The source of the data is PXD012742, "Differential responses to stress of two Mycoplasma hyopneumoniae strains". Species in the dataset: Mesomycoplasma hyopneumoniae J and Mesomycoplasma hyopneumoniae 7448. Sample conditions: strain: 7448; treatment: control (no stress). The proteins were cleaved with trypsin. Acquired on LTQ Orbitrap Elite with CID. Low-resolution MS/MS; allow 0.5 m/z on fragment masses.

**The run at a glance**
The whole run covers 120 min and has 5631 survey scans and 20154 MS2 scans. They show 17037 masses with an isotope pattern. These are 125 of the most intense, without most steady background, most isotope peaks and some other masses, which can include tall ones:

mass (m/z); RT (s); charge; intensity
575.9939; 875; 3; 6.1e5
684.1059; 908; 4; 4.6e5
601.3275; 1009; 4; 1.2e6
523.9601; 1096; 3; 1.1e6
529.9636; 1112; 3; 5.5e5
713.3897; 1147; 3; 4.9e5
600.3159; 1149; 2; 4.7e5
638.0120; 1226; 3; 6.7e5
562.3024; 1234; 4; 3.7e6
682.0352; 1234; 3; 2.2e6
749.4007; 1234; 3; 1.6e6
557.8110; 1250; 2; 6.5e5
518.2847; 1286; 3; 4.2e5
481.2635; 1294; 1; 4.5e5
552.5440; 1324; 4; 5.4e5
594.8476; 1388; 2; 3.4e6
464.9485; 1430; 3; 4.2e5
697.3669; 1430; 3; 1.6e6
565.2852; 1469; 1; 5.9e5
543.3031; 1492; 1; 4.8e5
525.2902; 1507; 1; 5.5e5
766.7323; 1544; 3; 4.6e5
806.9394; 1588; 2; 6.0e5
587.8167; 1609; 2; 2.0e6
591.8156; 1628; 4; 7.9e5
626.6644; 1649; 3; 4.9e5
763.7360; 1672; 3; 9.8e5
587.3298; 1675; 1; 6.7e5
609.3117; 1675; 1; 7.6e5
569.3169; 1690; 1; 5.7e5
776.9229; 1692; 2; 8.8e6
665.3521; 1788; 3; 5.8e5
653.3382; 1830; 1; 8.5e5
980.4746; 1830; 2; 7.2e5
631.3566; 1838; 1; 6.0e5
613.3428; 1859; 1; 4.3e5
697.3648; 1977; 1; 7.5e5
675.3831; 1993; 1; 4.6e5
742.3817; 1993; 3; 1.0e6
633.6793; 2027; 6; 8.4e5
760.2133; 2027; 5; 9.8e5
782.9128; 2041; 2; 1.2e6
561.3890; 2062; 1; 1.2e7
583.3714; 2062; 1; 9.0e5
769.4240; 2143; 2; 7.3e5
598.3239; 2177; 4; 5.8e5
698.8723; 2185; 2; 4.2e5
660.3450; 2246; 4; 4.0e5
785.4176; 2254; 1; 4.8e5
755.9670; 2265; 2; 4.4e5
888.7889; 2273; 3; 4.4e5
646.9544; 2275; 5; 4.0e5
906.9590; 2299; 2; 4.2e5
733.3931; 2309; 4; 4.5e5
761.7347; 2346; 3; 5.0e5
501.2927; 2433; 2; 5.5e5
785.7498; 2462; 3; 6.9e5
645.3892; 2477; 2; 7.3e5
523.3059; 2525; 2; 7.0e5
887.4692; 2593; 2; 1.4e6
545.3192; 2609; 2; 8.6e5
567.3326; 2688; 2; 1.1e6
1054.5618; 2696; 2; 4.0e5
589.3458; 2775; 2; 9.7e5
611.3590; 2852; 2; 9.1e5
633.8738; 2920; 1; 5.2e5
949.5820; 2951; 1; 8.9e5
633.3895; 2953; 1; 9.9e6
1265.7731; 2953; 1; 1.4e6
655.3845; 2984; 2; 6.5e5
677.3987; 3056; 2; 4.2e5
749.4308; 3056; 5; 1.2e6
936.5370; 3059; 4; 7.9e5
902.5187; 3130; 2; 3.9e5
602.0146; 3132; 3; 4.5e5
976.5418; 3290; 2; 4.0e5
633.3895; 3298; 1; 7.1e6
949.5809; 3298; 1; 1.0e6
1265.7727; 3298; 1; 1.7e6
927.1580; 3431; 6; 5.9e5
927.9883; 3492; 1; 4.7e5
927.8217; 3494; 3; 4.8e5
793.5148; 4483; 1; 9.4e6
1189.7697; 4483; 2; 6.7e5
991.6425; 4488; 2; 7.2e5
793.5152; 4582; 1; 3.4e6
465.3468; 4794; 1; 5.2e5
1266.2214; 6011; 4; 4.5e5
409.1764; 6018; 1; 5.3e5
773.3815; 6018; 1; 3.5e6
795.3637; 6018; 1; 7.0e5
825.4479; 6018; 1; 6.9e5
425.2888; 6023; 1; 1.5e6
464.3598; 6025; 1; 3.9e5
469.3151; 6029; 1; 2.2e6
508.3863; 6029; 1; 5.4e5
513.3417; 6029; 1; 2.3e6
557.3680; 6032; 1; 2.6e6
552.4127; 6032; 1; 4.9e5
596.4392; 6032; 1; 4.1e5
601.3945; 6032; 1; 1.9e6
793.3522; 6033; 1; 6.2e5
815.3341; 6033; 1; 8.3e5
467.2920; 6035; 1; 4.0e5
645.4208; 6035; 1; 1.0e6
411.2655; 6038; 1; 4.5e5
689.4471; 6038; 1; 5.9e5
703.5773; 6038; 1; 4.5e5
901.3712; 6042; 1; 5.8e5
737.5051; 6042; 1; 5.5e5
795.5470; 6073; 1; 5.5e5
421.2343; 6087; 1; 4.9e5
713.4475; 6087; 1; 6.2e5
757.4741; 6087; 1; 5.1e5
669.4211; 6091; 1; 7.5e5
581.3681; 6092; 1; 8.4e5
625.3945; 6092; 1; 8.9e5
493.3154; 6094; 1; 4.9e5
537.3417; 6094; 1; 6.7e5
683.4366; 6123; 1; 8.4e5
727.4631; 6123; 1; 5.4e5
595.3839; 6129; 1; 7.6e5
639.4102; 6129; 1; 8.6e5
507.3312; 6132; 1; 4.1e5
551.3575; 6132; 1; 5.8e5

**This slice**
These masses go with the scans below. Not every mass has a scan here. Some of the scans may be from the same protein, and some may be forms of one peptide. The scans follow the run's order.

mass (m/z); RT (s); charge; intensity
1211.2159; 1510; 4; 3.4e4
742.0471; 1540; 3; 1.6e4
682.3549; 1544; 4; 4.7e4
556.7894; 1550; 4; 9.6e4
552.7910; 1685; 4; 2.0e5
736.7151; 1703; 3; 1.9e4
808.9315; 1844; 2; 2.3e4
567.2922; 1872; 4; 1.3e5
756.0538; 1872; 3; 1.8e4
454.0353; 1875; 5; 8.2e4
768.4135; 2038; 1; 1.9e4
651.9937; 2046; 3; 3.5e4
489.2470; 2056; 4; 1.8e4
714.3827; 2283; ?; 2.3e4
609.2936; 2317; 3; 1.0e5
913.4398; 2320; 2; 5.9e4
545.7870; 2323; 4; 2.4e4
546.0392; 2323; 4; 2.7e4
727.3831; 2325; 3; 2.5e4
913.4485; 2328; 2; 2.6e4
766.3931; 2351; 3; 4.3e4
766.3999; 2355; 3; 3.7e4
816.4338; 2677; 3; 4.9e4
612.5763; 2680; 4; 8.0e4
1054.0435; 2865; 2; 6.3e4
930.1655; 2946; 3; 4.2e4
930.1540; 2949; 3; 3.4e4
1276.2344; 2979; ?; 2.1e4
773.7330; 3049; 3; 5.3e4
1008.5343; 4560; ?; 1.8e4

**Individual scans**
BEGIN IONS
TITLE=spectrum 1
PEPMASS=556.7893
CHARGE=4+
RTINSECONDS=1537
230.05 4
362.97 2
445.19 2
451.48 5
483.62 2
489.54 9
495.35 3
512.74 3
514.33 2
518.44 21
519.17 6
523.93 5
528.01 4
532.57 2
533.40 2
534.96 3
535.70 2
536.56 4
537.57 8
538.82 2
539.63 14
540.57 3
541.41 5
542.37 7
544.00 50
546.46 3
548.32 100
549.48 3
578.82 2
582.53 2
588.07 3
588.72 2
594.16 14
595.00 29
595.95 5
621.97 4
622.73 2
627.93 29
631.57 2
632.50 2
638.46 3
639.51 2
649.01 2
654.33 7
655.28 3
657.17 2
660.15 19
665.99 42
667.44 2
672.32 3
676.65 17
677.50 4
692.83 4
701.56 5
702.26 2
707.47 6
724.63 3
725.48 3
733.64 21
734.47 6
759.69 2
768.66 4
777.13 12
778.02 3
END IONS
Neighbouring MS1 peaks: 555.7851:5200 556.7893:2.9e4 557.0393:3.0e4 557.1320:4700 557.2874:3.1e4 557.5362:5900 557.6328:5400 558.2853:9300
What each peak is:
632.50,y5
595.00,y10^2
676.65,y11^2
733.64,y12^2
489.54,y12^3
777.13,y13^2
594.16,y15^3
627.93,y16^3
665.99,y17^3
230.05,b2
445.19,b4
672.32,b6
518.44,y13^3 or b9^2
Candidate: DNNTNLSNYSDKIIM[Oxidation]IKPK
Probability: 90%
Protein: P216 surface protein (MHP7448_0496, Q4A7M7)

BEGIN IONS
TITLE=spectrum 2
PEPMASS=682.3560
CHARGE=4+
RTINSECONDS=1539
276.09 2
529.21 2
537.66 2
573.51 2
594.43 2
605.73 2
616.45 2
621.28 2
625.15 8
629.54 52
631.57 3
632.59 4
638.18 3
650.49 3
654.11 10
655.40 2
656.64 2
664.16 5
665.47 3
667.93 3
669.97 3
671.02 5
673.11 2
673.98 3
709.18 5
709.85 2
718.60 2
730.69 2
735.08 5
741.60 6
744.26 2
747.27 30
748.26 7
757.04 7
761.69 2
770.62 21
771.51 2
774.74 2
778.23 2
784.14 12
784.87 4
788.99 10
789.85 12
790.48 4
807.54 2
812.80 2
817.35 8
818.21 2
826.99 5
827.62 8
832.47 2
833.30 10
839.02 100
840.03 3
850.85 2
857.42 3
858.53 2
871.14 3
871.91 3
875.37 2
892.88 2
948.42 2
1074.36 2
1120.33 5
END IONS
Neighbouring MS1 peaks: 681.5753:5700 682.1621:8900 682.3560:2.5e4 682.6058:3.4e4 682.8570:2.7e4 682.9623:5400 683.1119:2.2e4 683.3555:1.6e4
What each peak is:
276.09,y2
735.08,y12^2
770.62,y13^2
826.99,y14^2
1120.33,y19^2
747.27,y19^3
789.85,y20^3
839.02,y21^3
629.54,b11^2
665.47,b12^2
784.14,y20-H2O^3 or y20-NH3^3
Candidate: LVFQNDDNQIAALRVQEQDRPEK
Probability: 95%
Protein: P216 surface protein (MHP7448_0496, Q4A7M7)

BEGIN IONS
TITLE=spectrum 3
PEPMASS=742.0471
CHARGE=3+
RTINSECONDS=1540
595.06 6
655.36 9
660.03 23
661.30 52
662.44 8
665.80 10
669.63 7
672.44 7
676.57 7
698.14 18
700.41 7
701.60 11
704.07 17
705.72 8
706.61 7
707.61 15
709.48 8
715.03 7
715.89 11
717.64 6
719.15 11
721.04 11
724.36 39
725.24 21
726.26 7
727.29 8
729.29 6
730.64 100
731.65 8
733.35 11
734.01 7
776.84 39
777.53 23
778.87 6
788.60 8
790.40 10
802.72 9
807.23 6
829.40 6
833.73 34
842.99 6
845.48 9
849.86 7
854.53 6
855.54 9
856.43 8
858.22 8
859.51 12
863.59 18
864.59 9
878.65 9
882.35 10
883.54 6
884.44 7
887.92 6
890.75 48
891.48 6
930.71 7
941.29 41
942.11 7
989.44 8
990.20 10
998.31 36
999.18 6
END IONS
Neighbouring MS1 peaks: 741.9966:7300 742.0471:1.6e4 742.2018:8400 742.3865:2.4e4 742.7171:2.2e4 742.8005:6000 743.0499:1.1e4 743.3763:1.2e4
Same neutral mass as scan 1, at another charge and at about the same time. Shared peaks include that scan's b6, y12^2 and y13^2.
What each peak is:
733.35,y12^2
776.84,y13^2
833.73,y14^2
890.75,y15^2
941.29,y16^2
998.31,y17^2
672.44,b6
661.30,b17^3
Candidate: DNNTNLSNYSDKIIM[Oxidation]IKPK
Probability: 99%
Protein: P216 surface protein (MHP7448_0496, Q4A7M7)

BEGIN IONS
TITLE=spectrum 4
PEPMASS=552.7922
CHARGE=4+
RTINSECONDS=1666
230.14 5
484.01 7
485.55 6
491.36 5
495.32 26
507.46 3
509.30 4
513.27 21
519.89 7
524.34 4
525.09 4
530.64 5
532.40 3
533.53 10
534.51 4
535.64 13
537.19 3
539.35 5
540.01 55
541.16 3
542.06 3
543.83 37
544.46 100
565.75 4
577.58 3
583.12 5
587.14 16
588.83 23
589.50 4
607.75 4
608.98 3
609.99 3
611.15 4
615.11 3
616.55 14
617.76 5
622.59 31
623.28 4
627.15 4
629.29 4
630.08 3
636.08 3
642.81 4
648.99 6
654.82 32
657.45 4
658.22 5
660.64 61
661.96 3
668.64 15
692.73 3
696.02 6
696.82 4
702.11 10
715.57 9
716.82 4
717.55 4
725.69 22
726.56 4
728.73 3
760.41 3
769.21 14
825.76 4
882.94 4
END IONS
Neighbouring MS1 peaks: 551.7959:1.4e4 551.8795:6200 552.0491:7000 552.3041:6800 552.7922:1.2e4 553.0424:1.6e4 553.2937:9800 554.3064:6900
Against scan 1, this peptide measures about 15.99 Da lighter. Shared peaks include that scan's b2. Shifted by that mass, divided by the ion's charge: scan 1's y10^2 to 587.14, y11^2 to 668.64, y12^2 to 725.69, y13^2 to 769.21, y15^3 to 588.83.
What each peak is:
543.83,y9^2
587.14,y10^2
668.64,y11^2
725.69,y12^2
769.21,y13^2
513.27,y13^3
588.83,y15^3
622.59,y16^3
660.64,y17^3
230.14,b2
616.55,y5 or y16-H2O^3
Candidate: DNNTNLSNYSDKIIMIKPK
Probability: 99%
Protein: P216 surface protein (MHP7448_0496, Q4A7M7)

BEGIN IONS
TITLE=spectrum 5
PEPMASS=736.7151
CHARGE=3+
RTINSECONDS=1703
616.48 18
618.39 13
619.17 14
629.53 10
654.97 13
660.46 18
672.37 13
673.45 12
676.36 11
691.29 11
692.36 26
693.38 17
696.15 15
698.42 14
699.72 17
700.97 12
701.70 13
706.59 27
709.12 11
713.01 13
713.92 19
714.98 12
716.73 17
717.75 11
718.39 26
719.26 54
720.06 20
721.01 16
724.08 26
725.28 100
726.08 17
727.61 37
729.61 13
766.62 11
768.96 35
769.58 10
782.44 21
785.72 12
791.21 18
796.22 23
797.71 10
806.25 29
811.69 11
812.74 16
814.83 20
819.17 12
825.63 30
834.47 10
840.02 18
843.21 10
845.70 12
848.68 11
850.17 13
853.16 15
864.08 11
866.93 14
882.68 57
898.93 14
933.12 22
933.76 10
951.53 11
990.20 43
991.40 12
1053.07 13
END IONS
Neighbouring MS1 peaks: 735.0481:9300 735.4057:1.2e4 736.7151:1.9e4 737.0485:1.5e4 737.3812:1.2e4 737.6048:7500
Relative to scan 3, the neutral mass is about 16.00 Da lighter. Shared peaks include that scan's b6. Shifted by that mass, divided by the ion's charge: scan 3's y12^2 to 725.28, y13^2 to 768.96, y15^2 to 882.68, y16^2 to 933.12, y17^2 to 990.20.
What each peak is:
616.48,y5
729.61,y6
725.28,y12^2
768.96,y13^2
882.68,y15^2
933.12,y16^2
990.20,y17^2
672.37,b6
Candidate: DNNTNLSNYSDKIIMIKPK
Probability: 90%
Protein: P216 surface protein (MHP7448_0496, Q4A7M7)

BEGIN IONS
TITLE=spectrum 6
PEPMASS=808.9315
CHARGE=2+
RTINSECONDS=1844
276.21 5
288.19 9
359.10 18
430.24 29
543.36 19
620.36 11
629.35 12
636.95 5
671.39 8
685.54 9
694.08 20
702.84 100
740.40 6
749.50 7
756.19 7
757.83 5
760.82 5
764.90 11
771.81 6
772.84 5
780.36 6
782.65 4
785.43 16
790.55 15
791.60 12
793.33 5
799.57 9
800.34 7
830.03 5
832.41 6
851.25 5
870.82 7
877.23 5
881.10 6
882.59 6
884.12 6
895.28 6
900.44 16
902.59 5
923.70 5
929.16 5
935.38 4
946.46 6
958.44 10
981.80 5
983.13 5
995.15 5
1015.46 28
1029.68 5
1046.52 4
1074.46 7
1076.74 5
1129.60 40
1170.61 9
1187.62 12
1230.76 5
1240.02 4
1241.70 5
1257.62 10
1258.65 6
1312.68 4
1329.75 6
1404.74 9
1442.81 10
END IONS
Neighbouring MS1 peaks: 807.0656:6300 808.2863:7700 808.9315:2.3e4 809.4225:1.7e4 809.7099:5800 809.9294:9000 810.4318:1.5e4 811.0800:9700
What each peak is:
288.19,y2
359.10,y3
430.24,y4
543.36,y5
671.39,y6
785.43,y7
900.44,y8
1015.46,y9
1129.60,y10
1257.62,y11
629.35,y11^2
1404.74,y12
702.84,y12^2
832.41,b7
946.46,b8
1074.46,b9
1187.62,b10
1329.75,b12
1442.81,b13
882.59,y8-H2O
620.36,y11-H2O^2
1170.61,b10-NH3
1241.70,b11-NH3
1312.68,b12-NH3
1046.52,a9
Candidate: LVFQNDDNQIAALR
Probability: 99%
Protein: P216 surface protein (MHP7448_0496, Q4A7M7)

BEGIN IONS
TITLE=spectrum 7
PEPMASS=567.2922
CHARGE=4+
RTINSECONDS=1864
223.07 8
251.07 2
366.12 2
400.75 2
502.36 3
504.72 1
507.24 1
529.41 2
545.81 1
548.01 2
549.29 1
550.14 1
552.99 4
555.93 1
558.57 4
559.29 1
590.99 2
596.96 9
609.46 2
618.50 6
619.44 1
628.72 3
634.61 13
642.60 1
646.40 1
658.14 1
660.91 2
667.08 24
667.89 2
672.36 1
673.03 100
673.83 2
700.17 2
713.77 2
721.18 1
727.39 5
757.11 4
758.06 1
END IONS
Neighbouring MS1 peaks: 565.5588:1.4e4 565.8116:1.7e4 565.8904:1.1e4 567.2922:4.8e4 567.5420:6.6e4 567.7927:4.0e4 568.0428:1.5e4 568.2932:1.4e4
What each peak is:
618.50,y10^2
700.17,y11^2
757.11,y12^2
596.96,y14^3
634.61,y15^3
673.03,y16^3
251.07,b2
366.12,b3
223.07,a2
667.08,y16-H2O^3 or y16-NH3^3
Candidate: SYDLFKNYLNEYEKKSPK
Probability: 99%
Protein: P216 surface protein (MHP7448_0496, Q4A7M7)

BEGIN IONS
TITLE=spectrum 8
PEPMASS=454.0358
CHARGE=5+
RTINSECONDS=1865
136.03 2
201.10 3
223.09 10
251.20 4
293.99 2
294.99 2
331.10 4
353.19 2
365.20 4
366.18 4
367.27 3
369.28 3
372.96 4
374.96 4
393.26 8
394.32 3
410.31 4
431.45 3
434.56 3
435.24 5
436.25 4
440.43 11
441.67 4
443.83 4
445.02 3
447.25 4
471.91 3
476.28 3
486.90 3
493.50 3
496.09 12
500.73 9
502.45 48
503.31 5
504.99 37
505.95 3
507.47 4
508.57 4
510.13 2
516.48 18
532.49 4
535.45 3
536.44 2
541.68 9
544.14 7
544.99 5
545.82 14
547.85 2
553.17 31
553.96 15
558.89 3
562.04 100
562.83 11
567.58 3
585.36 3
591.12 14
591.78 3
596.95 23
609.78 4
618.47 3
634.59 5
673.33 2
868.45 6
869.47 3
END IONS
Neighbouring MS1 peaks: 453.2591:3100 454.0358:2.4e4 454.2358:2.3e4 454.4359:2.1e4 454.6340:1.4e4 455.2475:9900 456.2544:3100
Same neutral mass as scan 7, at another charge and at about the same time. Recurring here: scan 7's b2, y10^2 and y14^3.
What each peak is:
331.10,y3
440.43,y7^2
562.04,y9^2
618.47,y10^2
596.95,y14^3
251.20,b2
868.45,b7
516.48,b8^2
223.09,a2
504.99,y8^2 or y12^3
136.03,Y immonium
869.47,b7 13C
Candidate: SYDLFKNYLNEYEKKSPK
Probability: 99%
Protein: P216 surface protein (MHP7448_0496, Q4A7M7)

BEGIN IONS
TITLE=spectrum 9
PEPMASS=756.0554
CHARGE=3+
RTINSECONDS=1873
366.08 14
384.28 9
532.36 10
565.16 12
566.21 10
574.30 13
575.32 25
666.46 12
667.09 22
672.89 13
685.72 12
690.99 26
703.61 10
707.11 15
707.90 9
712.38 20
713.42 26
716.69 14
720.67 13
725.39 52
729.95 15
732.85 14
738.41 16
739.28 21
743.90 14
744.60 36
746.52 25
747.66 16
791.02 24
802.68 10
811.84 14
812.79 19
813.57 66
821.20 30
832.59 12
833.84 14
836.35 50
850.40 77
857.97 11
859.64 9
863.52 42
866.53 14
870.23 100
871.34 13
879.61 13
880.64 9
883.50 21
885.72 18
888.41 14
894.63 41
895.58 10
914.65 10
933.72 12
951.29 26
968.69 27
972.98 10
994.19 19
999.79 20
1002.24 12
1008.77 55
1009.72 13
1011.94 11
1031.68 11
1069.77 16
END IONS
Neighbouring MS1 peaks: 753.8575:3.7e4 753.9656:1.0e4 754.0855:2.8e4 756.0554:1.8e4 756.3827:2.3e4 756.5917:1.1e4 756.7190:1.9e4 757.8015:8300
What each peak is:
879.61,y7
821.20,y13^2
894.63,y14^2
951.29,y15^2
366.08,b3
968.69,b15^2
1011.94,b16^2
850.40,b7-H2O
1008.77,y16^2 or y8
880.64,y7 13C
Candidate: SYDLFKNYLNEYEKKSPK
Probability: 99%
Protein: P216 surface protein (MHP7448_0496, Q4A7M7)

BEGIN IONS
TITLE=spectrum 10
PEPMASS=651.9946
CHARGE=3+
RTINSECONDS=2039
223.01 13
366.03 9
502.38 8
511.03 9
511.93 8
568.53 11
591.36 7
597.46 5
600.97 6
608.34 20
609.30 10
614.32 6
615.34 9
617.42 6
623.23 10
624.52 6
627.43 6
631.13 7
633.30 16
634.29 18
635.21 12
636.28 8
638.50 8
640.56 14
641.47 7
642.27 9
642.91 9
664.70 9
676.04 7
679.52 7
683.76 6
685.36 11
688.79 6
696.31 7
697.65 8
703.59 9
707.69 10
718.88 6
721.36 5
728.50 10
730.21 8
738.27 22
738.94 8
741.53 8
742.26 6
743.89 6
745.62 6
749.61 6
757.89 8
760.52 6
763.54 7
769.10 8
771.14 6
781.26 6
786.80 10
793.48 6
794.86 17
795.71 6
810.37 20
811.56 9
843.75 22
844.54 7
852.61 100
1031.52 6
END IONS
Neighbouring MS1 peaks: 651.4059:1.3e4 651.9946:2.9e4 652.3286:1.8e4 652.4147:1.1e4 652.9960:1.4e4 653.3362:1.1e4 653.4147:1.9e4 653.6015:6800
Against scan 9, the neutral mass is about 312.18 Da lighter. The peaks in common include that scan's b3. Shifted by that mass, divided by the ion's charge: that scan's y13^2 to 664.70 (y10^2 here), y14^2 to 738.27 (y11^2 here), y15^2 to 794.86 (y12^2 here).
What each peak is:
696.31,y5
810.37,y6
600.97,y9^2
664.70,y10^2
738.27,y11^2
794.86,y12^2
852.61,y13^2
623.23,y14^3
366.03,b3
1031.52,b8
608.34,b5-H2O
685.36,b11-H2O^2
223.01,a2
609.30,b5-H2O 13C
811.56,y6 13C
Candidate: SYDLFKNYLNEYEKK
Probability: 99%
Protein: P216 surface protein (MHP7448_0496, Q4A7M7)

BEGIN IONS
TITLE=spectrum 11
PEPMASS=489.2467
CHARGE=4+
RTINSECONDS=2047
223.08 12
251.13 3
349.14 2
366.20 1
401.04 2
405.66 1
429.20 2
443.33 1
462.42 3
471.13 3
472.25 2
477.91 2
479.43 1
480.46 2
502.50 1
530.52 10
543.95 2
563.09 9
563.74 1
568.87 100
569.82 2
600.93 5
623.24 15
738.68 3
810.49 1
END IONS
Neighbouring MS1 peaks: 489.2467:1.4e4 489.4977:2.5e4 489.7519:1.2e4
The same neutral mass as scan 10, in a different charge state and at about the same time. The peaks in common include scan 10's y9^2, y11^2 and y14^3.
What each peak is:
462.42,y7^2
600.93,y9^2
401.04,y9^3
738.68,y11^2
530.52,y12^3
568.87,y13^3
623.24,y14^3
251.13,b2
223.08,a2
563.09,y13-H2O^3 or y13-NH3^3
Candidate: SYDLFKNYLNEYEKK
Probability: 99%
Protein: P216 surface protein (MHP7448_0496, Q4A7M7)

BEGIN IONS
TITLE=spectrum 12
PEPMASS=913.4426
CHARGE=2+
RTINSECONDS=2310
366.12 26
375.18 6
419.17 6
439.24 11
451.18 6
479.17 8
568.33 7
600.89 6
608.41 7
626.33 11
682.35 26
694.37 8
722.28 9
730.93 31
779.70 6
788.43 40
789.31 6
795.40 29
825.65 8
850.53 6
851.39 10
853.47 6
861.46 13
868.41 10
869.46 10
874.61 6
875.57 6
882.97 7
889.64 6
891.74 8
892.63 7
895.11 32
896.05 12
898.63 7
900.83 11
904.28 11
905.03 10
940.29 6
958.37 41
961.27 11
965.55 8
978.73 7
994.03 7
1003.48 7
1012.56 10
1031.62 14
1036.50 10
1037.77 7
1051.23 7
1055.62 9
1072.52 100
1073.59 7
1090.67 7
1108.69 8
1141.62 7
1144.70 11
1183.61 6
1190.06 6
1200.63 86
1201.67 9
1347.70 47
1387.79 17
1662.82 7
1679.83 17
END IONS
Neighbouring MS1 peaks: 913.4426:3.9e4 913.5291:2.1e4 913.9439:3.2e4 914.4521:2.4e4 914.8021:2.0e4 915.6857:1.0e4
Against scan 10, the neutral mass is about 128.09 Da lighter. Recurring here: scan 10's b3 and b8. Shifted by that mass, divided by the ion's charge: that scan's y5 to 568.33 (y4 here), y6 to 682.35 (y5 here), y10^2 to 600.89 (y9^2 here), y12^2 to 730.93 (y11^2 here), y13^2 to 788.43 (y12^2 here).
What each peak is:
439.24,y3
568.33,y4
682.35,y5
795.40,y6
958.37,y7
1072.52,y8
1200.63,y9
600.89,y9^2
1347.70,y10
730.93,y11^2
788.43,y12^2
366.12,b3
479.17,b4
626.33,b5
868.41,b7
1031.62,b8
1144.70,b9
1387.79,b11
694.37,b11^2
1679.83,b13
1183.61,y9-NH3
608.41,b5-H2O
850.53,b7-H2O
851.39,b7-NH3
1662.82,b13-NH3
451.18,a4
1003.48,a8
904.28,prec-H2O^2
1073.59,y8 13C
1201.67,y9 13C
Candidate: SYDLFKNYLNEYEK
Probability: 99%
Protein: P216 surface protein (MHP7448_0496, Q4A7M7)

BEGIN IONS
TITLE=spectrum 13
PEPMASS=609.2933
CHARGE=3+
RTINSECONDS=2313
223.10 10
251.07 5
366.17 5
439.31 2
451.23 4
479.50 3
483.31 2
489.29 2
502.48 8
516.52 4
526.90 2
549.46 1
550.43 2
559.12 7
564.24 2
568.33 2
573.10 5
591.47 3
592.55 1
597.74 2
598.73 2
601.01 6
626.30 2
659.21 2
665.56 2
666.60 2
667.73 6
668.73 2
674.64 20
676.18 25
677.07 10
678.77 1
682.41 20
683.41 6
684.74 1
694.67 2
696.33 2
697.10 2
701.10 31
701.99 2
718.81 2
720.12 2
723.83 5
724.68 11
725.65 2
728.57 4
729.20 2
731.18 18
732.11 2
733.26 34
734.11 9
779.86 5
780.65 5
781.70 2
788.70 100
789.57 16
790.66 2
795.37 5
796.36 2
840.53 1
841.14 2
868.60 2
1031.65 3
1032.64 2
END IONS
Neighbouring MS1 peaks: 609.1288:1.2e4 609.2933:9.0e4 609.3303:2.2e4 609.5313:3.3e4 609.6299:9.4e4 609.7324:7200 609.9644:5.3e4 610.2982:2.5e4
Same neutral mass as scan 12, in a different charge state and at about the same time. Recurring here: that scan's b3, b8, y4, y5, y6, y9^2, y11^2 and y12^2.
What each peak is:
568.33,y4
682.41,y5
795.37,y6
601.01,y9^2
674.64,y10^2
731.18,y11^2
788.70,y12^2
251.07,b2
366.17,b3
1031.65,b8
516.52,b8^2
223.10,a2
683.41,y5 13C
796.36,y6 13C
1032.64,b8 13C
Candidate: SYDLFKNYLNEYEK
Probability: 99%
Protein: P216 surface protein (MHP7448_0496, Q4A7M7)

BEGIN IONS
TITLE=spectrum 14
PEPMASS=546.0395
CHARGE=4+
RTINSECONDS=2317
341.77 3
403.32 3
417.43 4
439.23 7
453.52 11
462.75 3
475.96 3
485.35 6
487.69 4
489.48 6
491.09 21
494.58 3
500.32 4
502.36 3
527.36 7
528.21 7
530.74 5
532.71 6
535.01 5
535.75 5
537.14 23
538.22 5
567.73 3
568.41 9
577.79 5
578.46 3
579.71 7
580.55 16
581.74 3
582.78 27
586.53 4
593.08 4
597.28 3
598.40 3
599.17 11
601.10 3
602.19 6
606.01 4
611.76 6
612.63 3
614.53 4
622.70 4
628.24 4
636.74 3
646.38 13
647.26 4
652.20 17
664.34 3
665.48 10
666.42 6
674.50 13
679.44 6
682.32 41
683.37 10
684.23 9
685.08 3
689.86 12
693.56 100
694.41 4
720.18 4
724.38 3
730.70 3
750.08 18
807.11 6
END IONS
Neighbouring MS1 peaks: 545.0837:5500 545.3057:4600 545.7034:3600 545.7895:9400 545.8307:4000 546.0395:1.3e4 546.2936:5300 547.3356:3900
What each peak is:
439.23,y3
568.41,y4
682.32,y5
537.14,y8^2
674.50,y10^2
580.55,y13^3
652.20,y15^3
689.86,y16^3
491.09,b8^2
693.56,b11^2
750.08,b12^2
665.48,y10-H2O^2 or y5-NH3
683.37,y5 13C
Candidate: LLKSYDLFKNYLNEYEK with an M+1 precursor
Probability: 95%
Protein: P216 surface protein (MHP7448_0496, Q4A7M7)

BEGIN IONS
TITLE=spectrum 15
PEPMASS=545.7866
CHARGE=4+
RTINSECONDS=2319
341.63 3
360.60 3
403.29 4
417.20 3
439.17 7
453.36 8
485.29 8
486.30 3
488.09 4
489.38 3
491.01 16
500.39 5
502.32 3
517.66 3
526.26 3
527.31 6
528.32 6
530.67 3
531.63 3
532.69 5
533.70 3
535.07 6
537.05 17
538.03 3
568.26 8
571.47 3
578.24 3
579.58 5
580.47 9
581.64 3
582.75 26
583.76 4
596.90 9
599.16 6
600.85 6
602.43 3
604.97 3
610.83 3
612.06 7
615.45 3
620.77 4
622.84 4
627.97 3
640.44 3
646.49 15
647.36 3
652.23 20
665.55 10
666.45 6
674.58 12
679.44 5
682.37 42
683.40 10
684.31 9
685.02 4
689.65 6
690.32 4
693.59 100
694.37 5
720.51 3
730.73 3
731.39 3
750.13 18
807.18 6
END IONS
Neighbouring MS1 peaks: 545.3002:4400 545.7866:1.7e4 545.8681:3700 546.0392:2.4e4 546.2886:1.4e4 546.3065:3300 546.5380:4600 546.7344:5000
Against scan 12, this peptide measures about 354.25 Da heavier. Recurring here: that scan's y3, y4 and y5. Shifted by that mass: scan 12's b3 to 720.51 (b6 here).
What each peak is:
439.17,y3
568.26,y4
682.37,y5
537.05,y8^2
674.58,y10^2
580.47,y13^3
652.23,y15^3
720.51,b6
491.01,b8^2
693.59,b11^2
750.13,b12^2
683.40,y5 13C
Candidate: LLKSYDLFKNYLNEYEK
Probability: 99%
Protein: P216 surface protein (MHP7448_0496, Q4A7M7)

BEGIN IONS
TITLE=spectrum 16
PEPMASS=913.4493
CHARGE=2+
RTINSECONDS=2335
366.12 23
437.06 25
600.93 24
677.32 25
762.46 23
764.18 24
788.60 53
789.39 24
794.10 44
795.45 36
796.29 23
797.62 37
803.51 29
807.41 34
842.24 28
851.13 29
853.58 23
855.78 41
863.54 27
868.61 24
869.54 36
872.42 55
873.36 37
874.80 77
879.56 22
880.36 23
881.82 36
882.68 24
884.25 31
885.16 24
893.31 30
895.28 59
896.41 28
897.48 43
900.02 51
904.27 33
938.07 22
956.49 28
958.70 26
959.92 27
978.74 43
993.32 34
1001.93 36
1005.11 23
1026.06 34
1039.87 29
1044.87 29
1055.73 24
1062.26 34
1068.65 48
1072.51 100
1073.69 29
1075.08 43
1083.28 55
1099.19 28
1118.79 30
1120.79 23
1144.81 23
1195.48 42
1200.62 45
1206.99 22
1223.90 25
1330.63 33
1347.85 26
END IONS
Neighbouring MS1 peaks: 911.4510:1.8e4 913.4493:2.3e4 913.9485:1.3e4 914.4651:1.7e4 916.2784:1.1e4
The same precursor as scan 12 and at about the same time. Recurring here: that scan's b9, y6, y7, y8, y9, y9^2, y10 and y12^2.
What each peak is:
795.45,y6
958.70,y7
1072.51,y8
1200.62,y9
600.93,y9^2
1347.85,y10
788.60,y12^2
366.12,b3
868.61,b7
1144.81,b9
904.27,prec-H2O^2
796.29,y6 13C
1073.69,y8 13C
Candidate: SYDLFKNYLNEYEK
Probability: 99%
Protein: P216 surface protein (MHP7448_0496, Q4A7M7)

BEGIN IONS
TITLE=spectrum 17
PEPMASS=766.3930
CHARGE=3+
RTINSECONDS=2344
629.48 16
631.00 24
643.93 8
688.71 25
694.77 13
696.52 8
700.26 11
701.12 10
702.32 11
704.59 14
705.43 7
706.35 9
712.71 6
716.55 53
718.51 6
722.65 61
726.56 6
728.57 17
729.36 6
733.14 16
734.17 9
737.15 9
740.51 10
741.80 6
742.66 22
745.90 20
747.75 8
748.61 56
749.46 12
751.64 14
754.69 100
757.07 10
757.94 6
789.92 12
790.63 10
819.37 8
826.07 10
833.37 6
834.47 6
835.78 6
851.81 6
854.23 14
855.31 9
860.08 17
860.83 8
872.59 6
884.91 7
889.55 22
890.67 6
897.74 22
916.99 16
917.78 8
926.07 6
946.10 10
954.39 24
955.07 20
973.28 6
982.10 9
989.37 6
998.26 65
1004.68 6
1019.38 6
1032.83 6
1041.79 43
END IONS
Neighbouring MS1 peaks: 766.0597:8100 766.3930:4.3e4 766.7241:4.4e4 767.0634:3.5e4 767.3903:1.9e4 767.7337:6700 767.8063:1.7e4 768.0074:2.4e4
What each peak is:
629.48,y6
742.66,y7
889.55,y8
1004.68,y9
704.59,y12^2
733.14,y13^2
789.92,y14^2
854.23,y15^2
897.74,y16^2
998.26,y18^2
1041.79,y19^2
833.37,b9
702.32,b8-NH3
890.67,y8 13C
Candidate: GGTSSNSQNGFKQDFIQALGLK
Probability: 99%
Protein: P216 surface protein (MHP7448_0496, Q4A7M7)

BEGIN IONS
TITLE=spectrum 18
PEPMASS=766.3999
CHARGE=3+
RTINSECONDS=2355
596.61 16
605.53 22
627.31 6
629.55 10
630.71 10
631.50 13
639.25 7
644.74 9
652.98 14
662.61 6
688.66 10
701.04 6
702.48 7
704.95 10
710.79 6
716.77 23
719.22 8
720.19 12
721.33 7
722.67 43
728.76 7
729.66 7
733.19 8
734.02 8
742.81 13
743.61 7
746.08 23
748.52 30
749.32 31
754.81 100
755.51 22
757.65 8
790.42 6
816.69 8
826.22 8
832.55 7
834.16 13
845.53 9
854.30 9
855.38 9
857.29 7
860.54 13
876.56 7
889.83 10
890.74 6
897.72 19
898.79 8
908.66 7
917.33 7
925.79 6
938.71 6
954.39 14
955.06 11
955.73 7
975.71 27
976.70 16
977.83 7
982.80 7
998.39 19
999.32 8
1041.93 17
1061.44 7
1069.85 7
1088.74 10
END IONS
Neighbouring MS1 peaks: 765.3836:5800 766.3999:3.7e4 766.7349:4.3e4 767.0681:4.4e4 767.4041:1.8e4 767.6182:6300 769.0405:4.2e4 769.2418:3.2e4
The same precursor as scan 17 and at about the same time. Recurring here: that scan's y6, y15^2, y16^2, y18^2 and y19^2.
What each peak is:
629.55,y6
854.30,y15^2
897.72,y16^2
954.39,y17^2
998.39,y18^2
1041.93,y19^2
719.22,b8
Candidate: GGTSSNSQNGFKQDFIQALGLK
Probability: 99%
Protein: P216 surface protein (MHP7448_0496, Q4A7M7)

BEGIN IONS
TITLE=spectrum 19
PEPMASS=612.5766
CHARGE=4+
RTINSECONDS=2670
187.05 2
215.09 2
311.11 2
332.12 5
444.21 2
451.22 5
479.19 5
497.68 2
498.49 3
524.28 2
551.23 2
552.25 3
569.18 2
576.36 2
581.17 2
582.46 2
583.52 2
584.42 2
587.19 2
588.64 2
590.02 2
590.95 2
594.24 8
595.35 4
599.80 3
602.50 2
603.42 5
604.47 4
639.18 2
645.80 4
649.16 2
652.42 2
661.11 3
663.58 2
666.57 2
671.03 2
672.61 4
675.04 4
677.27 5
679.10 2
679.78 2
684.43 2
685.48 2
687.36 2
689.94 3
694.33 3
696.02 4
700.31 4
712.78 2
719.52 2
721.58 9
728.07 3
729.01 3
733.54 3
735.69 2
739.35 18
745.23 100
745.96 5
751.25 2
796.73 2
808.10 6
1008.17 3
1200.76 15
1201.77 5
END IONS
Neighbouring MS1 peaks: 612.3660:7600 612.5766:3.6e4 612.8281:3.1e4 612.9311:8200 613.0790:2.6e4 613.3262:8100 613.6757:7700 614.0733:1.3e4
What each peak is:
808.10,y13^2
1008.17,y17^2
721.58,y18^3
745.23,y19^3
728.07,b13^2
739.35,y19-H2O^3
187.05,a2
Candidate: TIAFTNNAFNNVFKEFNISKK
Probability: 85%
Protein: P216 surface protein (MHP7448_0496, Q4A7M7)

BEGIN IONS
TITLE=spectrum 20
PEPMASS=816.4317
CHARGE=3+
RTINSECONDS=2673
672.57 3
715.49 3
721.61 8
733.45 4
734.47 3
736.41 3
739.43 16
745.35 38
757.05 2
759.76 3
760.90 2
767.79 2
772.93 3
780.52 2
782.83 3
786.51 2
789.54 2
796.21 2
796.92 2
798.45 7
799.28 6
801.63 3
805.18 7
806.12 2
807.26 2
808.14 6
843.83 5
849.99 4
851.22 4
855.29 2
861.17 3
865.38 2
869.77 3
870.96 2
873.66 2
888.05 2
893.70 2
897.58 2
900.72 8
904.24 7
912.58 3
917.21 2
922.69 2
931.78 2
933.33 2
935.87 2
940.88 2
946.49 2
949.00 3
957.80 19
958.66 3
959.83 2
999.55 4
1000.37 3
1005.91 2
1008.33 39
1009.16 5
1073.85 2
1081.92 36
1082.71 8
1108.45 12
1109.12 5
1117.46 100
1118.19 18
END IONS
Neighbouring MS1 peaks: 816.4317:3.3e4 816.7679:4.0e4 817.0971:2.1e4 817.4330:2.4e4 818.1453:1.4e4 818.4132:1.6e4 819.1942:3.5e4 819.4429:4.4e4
What each peak is:
736.41,y6
865.38,y7
957.80,y16^2
1008.33,y17^2
1081.92,y18^2
721.61,y18^3
1117.46,y19^2
739.43,y19-H2O^3 or y19-NH3^3
745.35,y19^3 or b7-NH3
1108.45,y19-H2O^2 or y19-NH3^2
Candidate: TIAFTNNAFNNVFKEFNISKK
Probability: 99%
Protein: P216 surface protein (MHP7448_0496, Q4A7M7)

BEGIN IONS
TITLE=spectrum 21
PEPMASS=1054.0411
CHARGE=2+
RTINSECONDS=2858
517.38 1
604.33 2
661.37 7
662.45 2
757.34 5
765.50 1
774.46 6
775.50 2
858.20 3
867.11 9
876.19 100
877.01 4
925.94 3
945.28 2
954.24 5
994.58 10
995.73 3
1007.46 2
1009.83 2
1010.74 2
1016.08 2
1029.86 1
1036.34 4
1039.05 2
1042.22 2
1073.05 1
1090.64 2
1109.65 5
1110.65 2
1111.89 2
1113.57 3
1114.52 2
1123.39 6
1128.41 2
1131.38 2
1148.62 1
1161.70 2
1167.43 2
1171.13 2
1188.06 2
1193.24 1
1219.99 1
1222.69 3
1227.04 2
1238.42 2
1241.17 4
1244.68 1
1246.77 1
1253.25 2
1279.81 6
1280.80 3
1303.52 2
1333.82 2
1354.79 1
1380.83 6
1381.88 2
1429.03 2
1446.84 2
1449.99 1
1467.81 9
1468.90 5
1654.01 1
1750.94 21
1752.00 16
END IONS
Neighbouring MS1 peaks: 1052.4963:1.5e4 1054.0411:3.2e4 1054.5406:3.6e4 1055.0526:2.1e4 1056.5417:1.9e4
What each peak is:
517.38,y4
604.33,y5
661.37,y6
774.46,y7
994.58,y9
1109.65,y10
1222.69,y11
1279.81,y12
1380.83,y13
1467.81,y14
1750.94,y16
876.19,y16^2
954.24,y18^2
1113.57,b11
867.11,y16-H2O^2
662.45,y6 13C
775.50,y7 13C
995.73,y9 13C
1110.65,y10 13C
1114.52,b11 13C
1280.80,y12 13C
1381.88,y13 13C
1468.90,y14 13C
1752.00,y16 13C
Candidate: SIGVPWSTGLDGYIGSEQLK
Probability: 99%
Protein: P216 surface protein (MHP7448_0496, Q4A7M7)

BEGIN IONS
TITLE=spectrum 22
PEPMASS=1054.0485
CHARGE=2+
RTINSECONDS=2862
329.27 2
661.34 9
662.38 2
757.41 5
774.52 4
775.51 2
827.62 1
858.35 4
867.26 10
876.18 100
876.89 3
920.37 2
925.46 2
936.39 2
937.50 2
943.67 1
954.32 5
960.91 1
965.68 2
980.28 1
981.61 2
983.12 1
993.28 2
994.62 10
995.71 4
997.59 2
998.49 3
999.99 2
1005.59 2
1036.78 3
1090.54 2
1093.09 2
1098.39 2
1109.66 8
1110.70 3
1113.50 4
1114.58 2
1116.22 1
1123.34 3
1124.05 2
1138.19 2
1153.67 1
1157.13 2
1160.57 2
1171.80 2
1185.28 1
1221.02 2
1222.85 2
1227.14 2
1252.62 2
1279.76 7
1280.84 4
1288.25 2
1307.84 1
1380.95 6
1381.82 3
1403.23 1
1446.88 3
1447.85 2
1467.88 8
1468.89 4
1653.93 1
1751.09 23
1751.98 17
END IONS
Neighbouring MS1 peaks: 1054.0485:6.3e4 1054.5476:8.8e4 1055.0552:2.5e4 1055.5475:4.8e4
The same precursor as scan 21 and at about the same time. Recurring here: scan 21's y9, y10, y12, y13, y14, y16, y16^2 and y18^2.
What each peak is:
661.34,y6
774.52,y7
994.62,y9
1109.66,y10
1279.76,y12
1380.95,y13
1467.88,y14
1751.09,y16
876.18,y16^2
954.32,y18^2
998.49,b10
1113.50,b11
1446.88,b14
757.41,y7-NH3
329.27,a4
867.26,y16-H2O^2 or b9-H2O
662.38,y6 13C
775.51,y7 13C
995.71,y9 13C
1110.70,y10 13C
1114.58,b11 13C
1280.84,y12 13C
1381.82,y13 13C
1447.85,b14 13C
1468.89,y14 13C
1751.98,y16 13C
Candidate: SIGVPWSTGLDGYIGSEQLK
Probability: 99%
Protein: P216 surface protein (MHP7448_0496, Q4A7M7)

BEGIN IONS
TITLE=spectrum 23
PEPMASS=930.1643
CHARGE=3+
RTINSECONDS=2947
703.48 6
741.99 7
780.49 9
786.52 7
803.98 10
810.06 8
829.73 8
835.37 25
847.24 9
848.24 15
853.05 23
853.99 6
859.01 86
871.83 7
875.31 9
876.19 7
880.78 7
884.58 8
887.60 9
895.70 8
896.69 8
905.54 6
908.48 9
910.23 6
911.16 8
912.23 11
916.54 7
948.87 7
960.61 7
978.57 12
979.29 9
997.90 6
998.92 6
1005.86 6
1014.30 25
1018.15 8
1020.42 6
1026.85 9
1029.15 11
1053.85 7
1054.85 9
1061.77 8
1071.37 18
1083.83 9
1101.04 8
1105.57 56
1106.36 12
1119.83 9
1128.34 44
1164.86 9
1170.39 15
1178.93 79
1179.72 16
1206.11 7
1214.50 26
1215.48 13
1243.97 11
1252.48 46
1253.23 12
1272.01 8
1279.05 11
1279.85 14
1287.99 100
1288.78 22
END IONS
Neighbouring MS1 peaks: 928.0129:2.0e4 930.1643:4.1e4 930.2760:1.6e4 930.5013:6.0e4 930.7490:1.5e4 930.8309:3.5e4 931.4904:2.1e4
Relative to scan 19, this peptide measures about 341.19 Da heavier. Moved by the same mass, divided by the ion's charge: scan 19's y17^2 to 1178.93 (y20^2 here), y18^3 to 835.37 (y21^3 here), y19^3 to 859.01 (y22^3 here).
What each peak is:
703.48,y6
1014.30,y17^2
1071.37,y18^2
1128.34,y19^2
1178.93,y20^2
1252.48,y21^2
835.37,y21^3
1287.99,y22^2
859.01,y22^3
1272.01,b22^2
848.24,y14^2 or b22^3
Candidate: TIAFTNNAFNNVFKEFNISKKIVE
Probability: 90%
Protein: P216 surface protein (MHP7448_0496, Q4A7M7)

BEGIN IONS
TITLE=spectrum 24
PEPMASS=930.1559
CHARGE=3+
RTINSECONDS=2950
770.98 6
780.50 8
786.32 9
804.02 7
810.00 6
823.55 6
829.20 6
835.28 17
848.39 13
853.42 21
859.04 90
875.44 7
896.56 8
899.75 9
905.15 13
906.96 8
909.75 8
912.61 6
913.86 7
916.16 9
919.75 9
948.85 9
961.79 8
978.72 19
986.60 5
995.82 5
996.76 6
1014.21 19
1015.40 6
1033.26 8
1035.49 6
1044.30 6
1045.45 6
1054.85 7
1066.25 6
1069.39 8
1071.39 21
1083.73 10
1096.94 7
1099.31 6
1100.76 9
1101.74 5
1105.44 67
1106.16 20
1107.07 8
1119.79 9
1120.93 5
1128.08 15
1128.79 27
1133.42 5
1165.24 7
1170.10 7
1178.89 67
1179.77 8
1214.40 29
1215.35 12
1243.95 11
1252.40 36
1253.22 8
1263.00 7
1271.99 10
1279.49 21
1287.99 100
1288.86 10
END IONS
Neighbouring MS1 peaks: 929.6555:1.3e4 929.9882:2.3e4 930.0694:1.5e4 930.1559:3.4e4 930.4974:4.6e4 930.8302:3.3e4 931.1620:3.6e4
Same precursor as scan 23 and at about the same time. Recurring here: scan 23's y17^2, y18^2, y19^2, y20^2, y21^2, y21^3, y22^2 and y22^3.
What each peak is:
905.15,y15^2
1014.21,y17^2
1071.39,y18^2
1128.08,y19^2
1178.89,y20^2
786.32,y20^3
1252.40,y21^2
835.28,y21^3
1287.99,y22^2
859.04,y22^3
1271.99,b22^2
Candidate: TIAFTNNAFNNVFKEFNISKKIVE
Probability: 99%
Protein: P216 surface protein (MHP7448_0496, Q4A7M7)

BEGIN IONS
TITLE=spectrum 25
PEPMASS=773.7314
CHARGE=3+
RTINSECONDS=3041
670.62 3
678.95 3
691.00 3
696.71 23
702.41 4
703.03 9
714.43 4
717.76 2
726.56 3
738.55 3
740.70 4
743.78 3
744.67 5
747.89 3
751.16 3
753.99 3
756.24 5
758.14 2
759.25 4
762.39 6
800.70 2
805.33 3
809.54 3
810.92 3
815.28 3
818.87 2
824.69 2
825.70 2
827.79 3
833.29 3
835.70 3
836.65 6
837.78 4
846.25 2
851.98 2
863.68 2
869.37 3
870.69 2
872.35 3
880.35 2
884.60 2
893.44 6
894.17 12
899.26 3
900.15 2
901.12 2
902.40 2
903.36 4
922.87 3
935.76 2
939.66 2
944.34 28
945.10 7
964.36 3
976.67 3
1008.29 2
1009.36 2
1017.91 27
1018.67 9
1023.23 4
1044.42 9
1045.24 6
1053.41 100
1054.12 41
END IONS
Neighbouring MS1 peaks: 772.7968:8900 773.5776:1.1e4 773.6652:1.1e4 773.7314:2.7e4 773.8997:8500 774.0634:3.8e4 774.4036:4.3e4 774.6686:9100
Compared with scan 20, this peptide measures about 128.10 Da lighter. Moved by the same mass, divided by the ion's charge: scan 20's y17^2 to 944.34 (y16^2 here), y18^2 to 1017.91 (y17^2 here), y19^2 to 1053.41 (y18^2 here).
What each peak is:
944.34,y16^2
1017.91,y17^2
1053.41,y18^2
762.39,b7
1044.42,y18-H2O^2 or y18-NH3^2
Candidate: TIAFTNNAFNNVFKEFNISK
Probability: 90%
Protein: P216 surface protein (MHP7448_0496, Q4A7M7)

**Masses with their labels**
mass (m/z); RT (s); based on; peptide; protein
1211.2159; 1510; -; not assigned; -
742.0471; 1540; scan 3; DNNTNLSNYSDKIIM[Oxidation]IKPK; P216 surface protein (Q4A7M7)
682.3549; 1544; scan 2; LVFQNDDNQIAALRVQEQDRPEK; P216 surface protein (Q4A7M7)
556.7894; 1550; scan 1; DNNTNLSNYSDKIIM[Oxidation]IKPK; P216 surface protein (Q4A7M7)
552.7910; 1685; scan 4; DNNTNLSNYSDKIIMIKPK; P216 surface protein (Q4A7M7)
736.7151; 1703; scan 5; DNNTNLSNYSDKIIMIKPK; P216 surface protein (Q4A7M7)
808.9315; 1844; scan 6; LVFQNDDNQIAALR; P216 surface protein (Q4A7M7)
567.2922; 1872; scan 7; SYDLFKNYLNEYEKKSPK; P216 surface protein (Q4A7M7)
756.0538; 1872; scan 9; SYDLFKNYLNEYEKKSPK; P216 surface protein (Q4A7M7)
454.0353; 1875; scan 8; SYDLFKNYLNEYEKKSPK; P216 surface protein (Q4A7M7)
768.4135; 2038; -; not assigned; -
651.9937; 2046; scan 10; SYDLFKNYLNEYEKK; P216 surface protein (Q4A7M7)
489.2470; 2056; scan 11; SYDLFKNYLNEYEKK; P216 surface protein (Q4A7M7)
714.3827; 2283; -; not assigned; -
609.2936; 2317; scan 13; SYDLFKNYLNEYEK; P216 surface protein (Q4A7M7)
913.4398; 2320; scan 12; SYDLFKNYLNEYEK; P216 surface protein (Q4A7M7)
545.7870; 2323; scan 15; LLKSYDLFKNYLNEYEK; P216 surface protein (Q4A7M7)
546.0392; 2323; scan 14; LLKSYDLFKNYLNEYEK with an M+1 precursor; P216 surface protein (Q4A7M7)
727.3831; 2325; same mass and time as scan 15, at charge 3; LLKSYDLFKNYLNEYEK; P216 surface protein (Q4A7M7)
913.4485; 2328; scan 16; SYDLFKNYLNEYEK; P216 surface protein (Q4A7M7)
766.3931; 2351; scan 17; GGTSSNSQNGFKQDFIQALGLK; P216 surface protein (Q4A7M7)
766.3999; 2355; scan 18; GGTSSNSQNGFKQDFIQALGLK; P216 surface protein (Q4A7M7)
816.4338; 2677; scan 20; TIAFTNNAFNNVFKEFNISKK; P216 surface protein (Q4A7M7)
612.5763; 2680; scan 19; TIAFTNNAFNNVFKEFNISKK; P216 surface protein (Q4A7M7)
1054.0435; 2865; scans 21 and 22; SIGVPWSTGLDGYIGSEQLK; P216 surface protein (Q4A7M7)
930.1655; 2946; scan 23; TIAFTNNAFNNVFKEFNISKKIVE; P216 surface protein (Q4A7M7)
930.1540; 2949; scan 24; TIAFTNNAFNNVFKEFNISKKIVE; P216 surface protein (Q4A7M7)
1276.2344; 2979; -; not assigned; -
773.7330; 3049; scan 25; TIAFTNNAFNNVFKEFNISK; P216 surface protein (Q4A7M7)
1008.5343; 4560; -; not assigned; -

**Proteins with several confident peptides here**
- Scans 1, 2, 3, 4, 5, 6, 7, 8, 9, 10, 11, 12, 13, 14, 15, 16, 17, 18, 19, 20, 21, 22, 23, 24 and 25: 12 peptides of P216 surface protein (MHP7448_0496, Q4A7M7). These scans cover residues 1423-1441, 1447-1488, 1524-1544, 1764-1786 and 1862-1885 of its 1885 residues.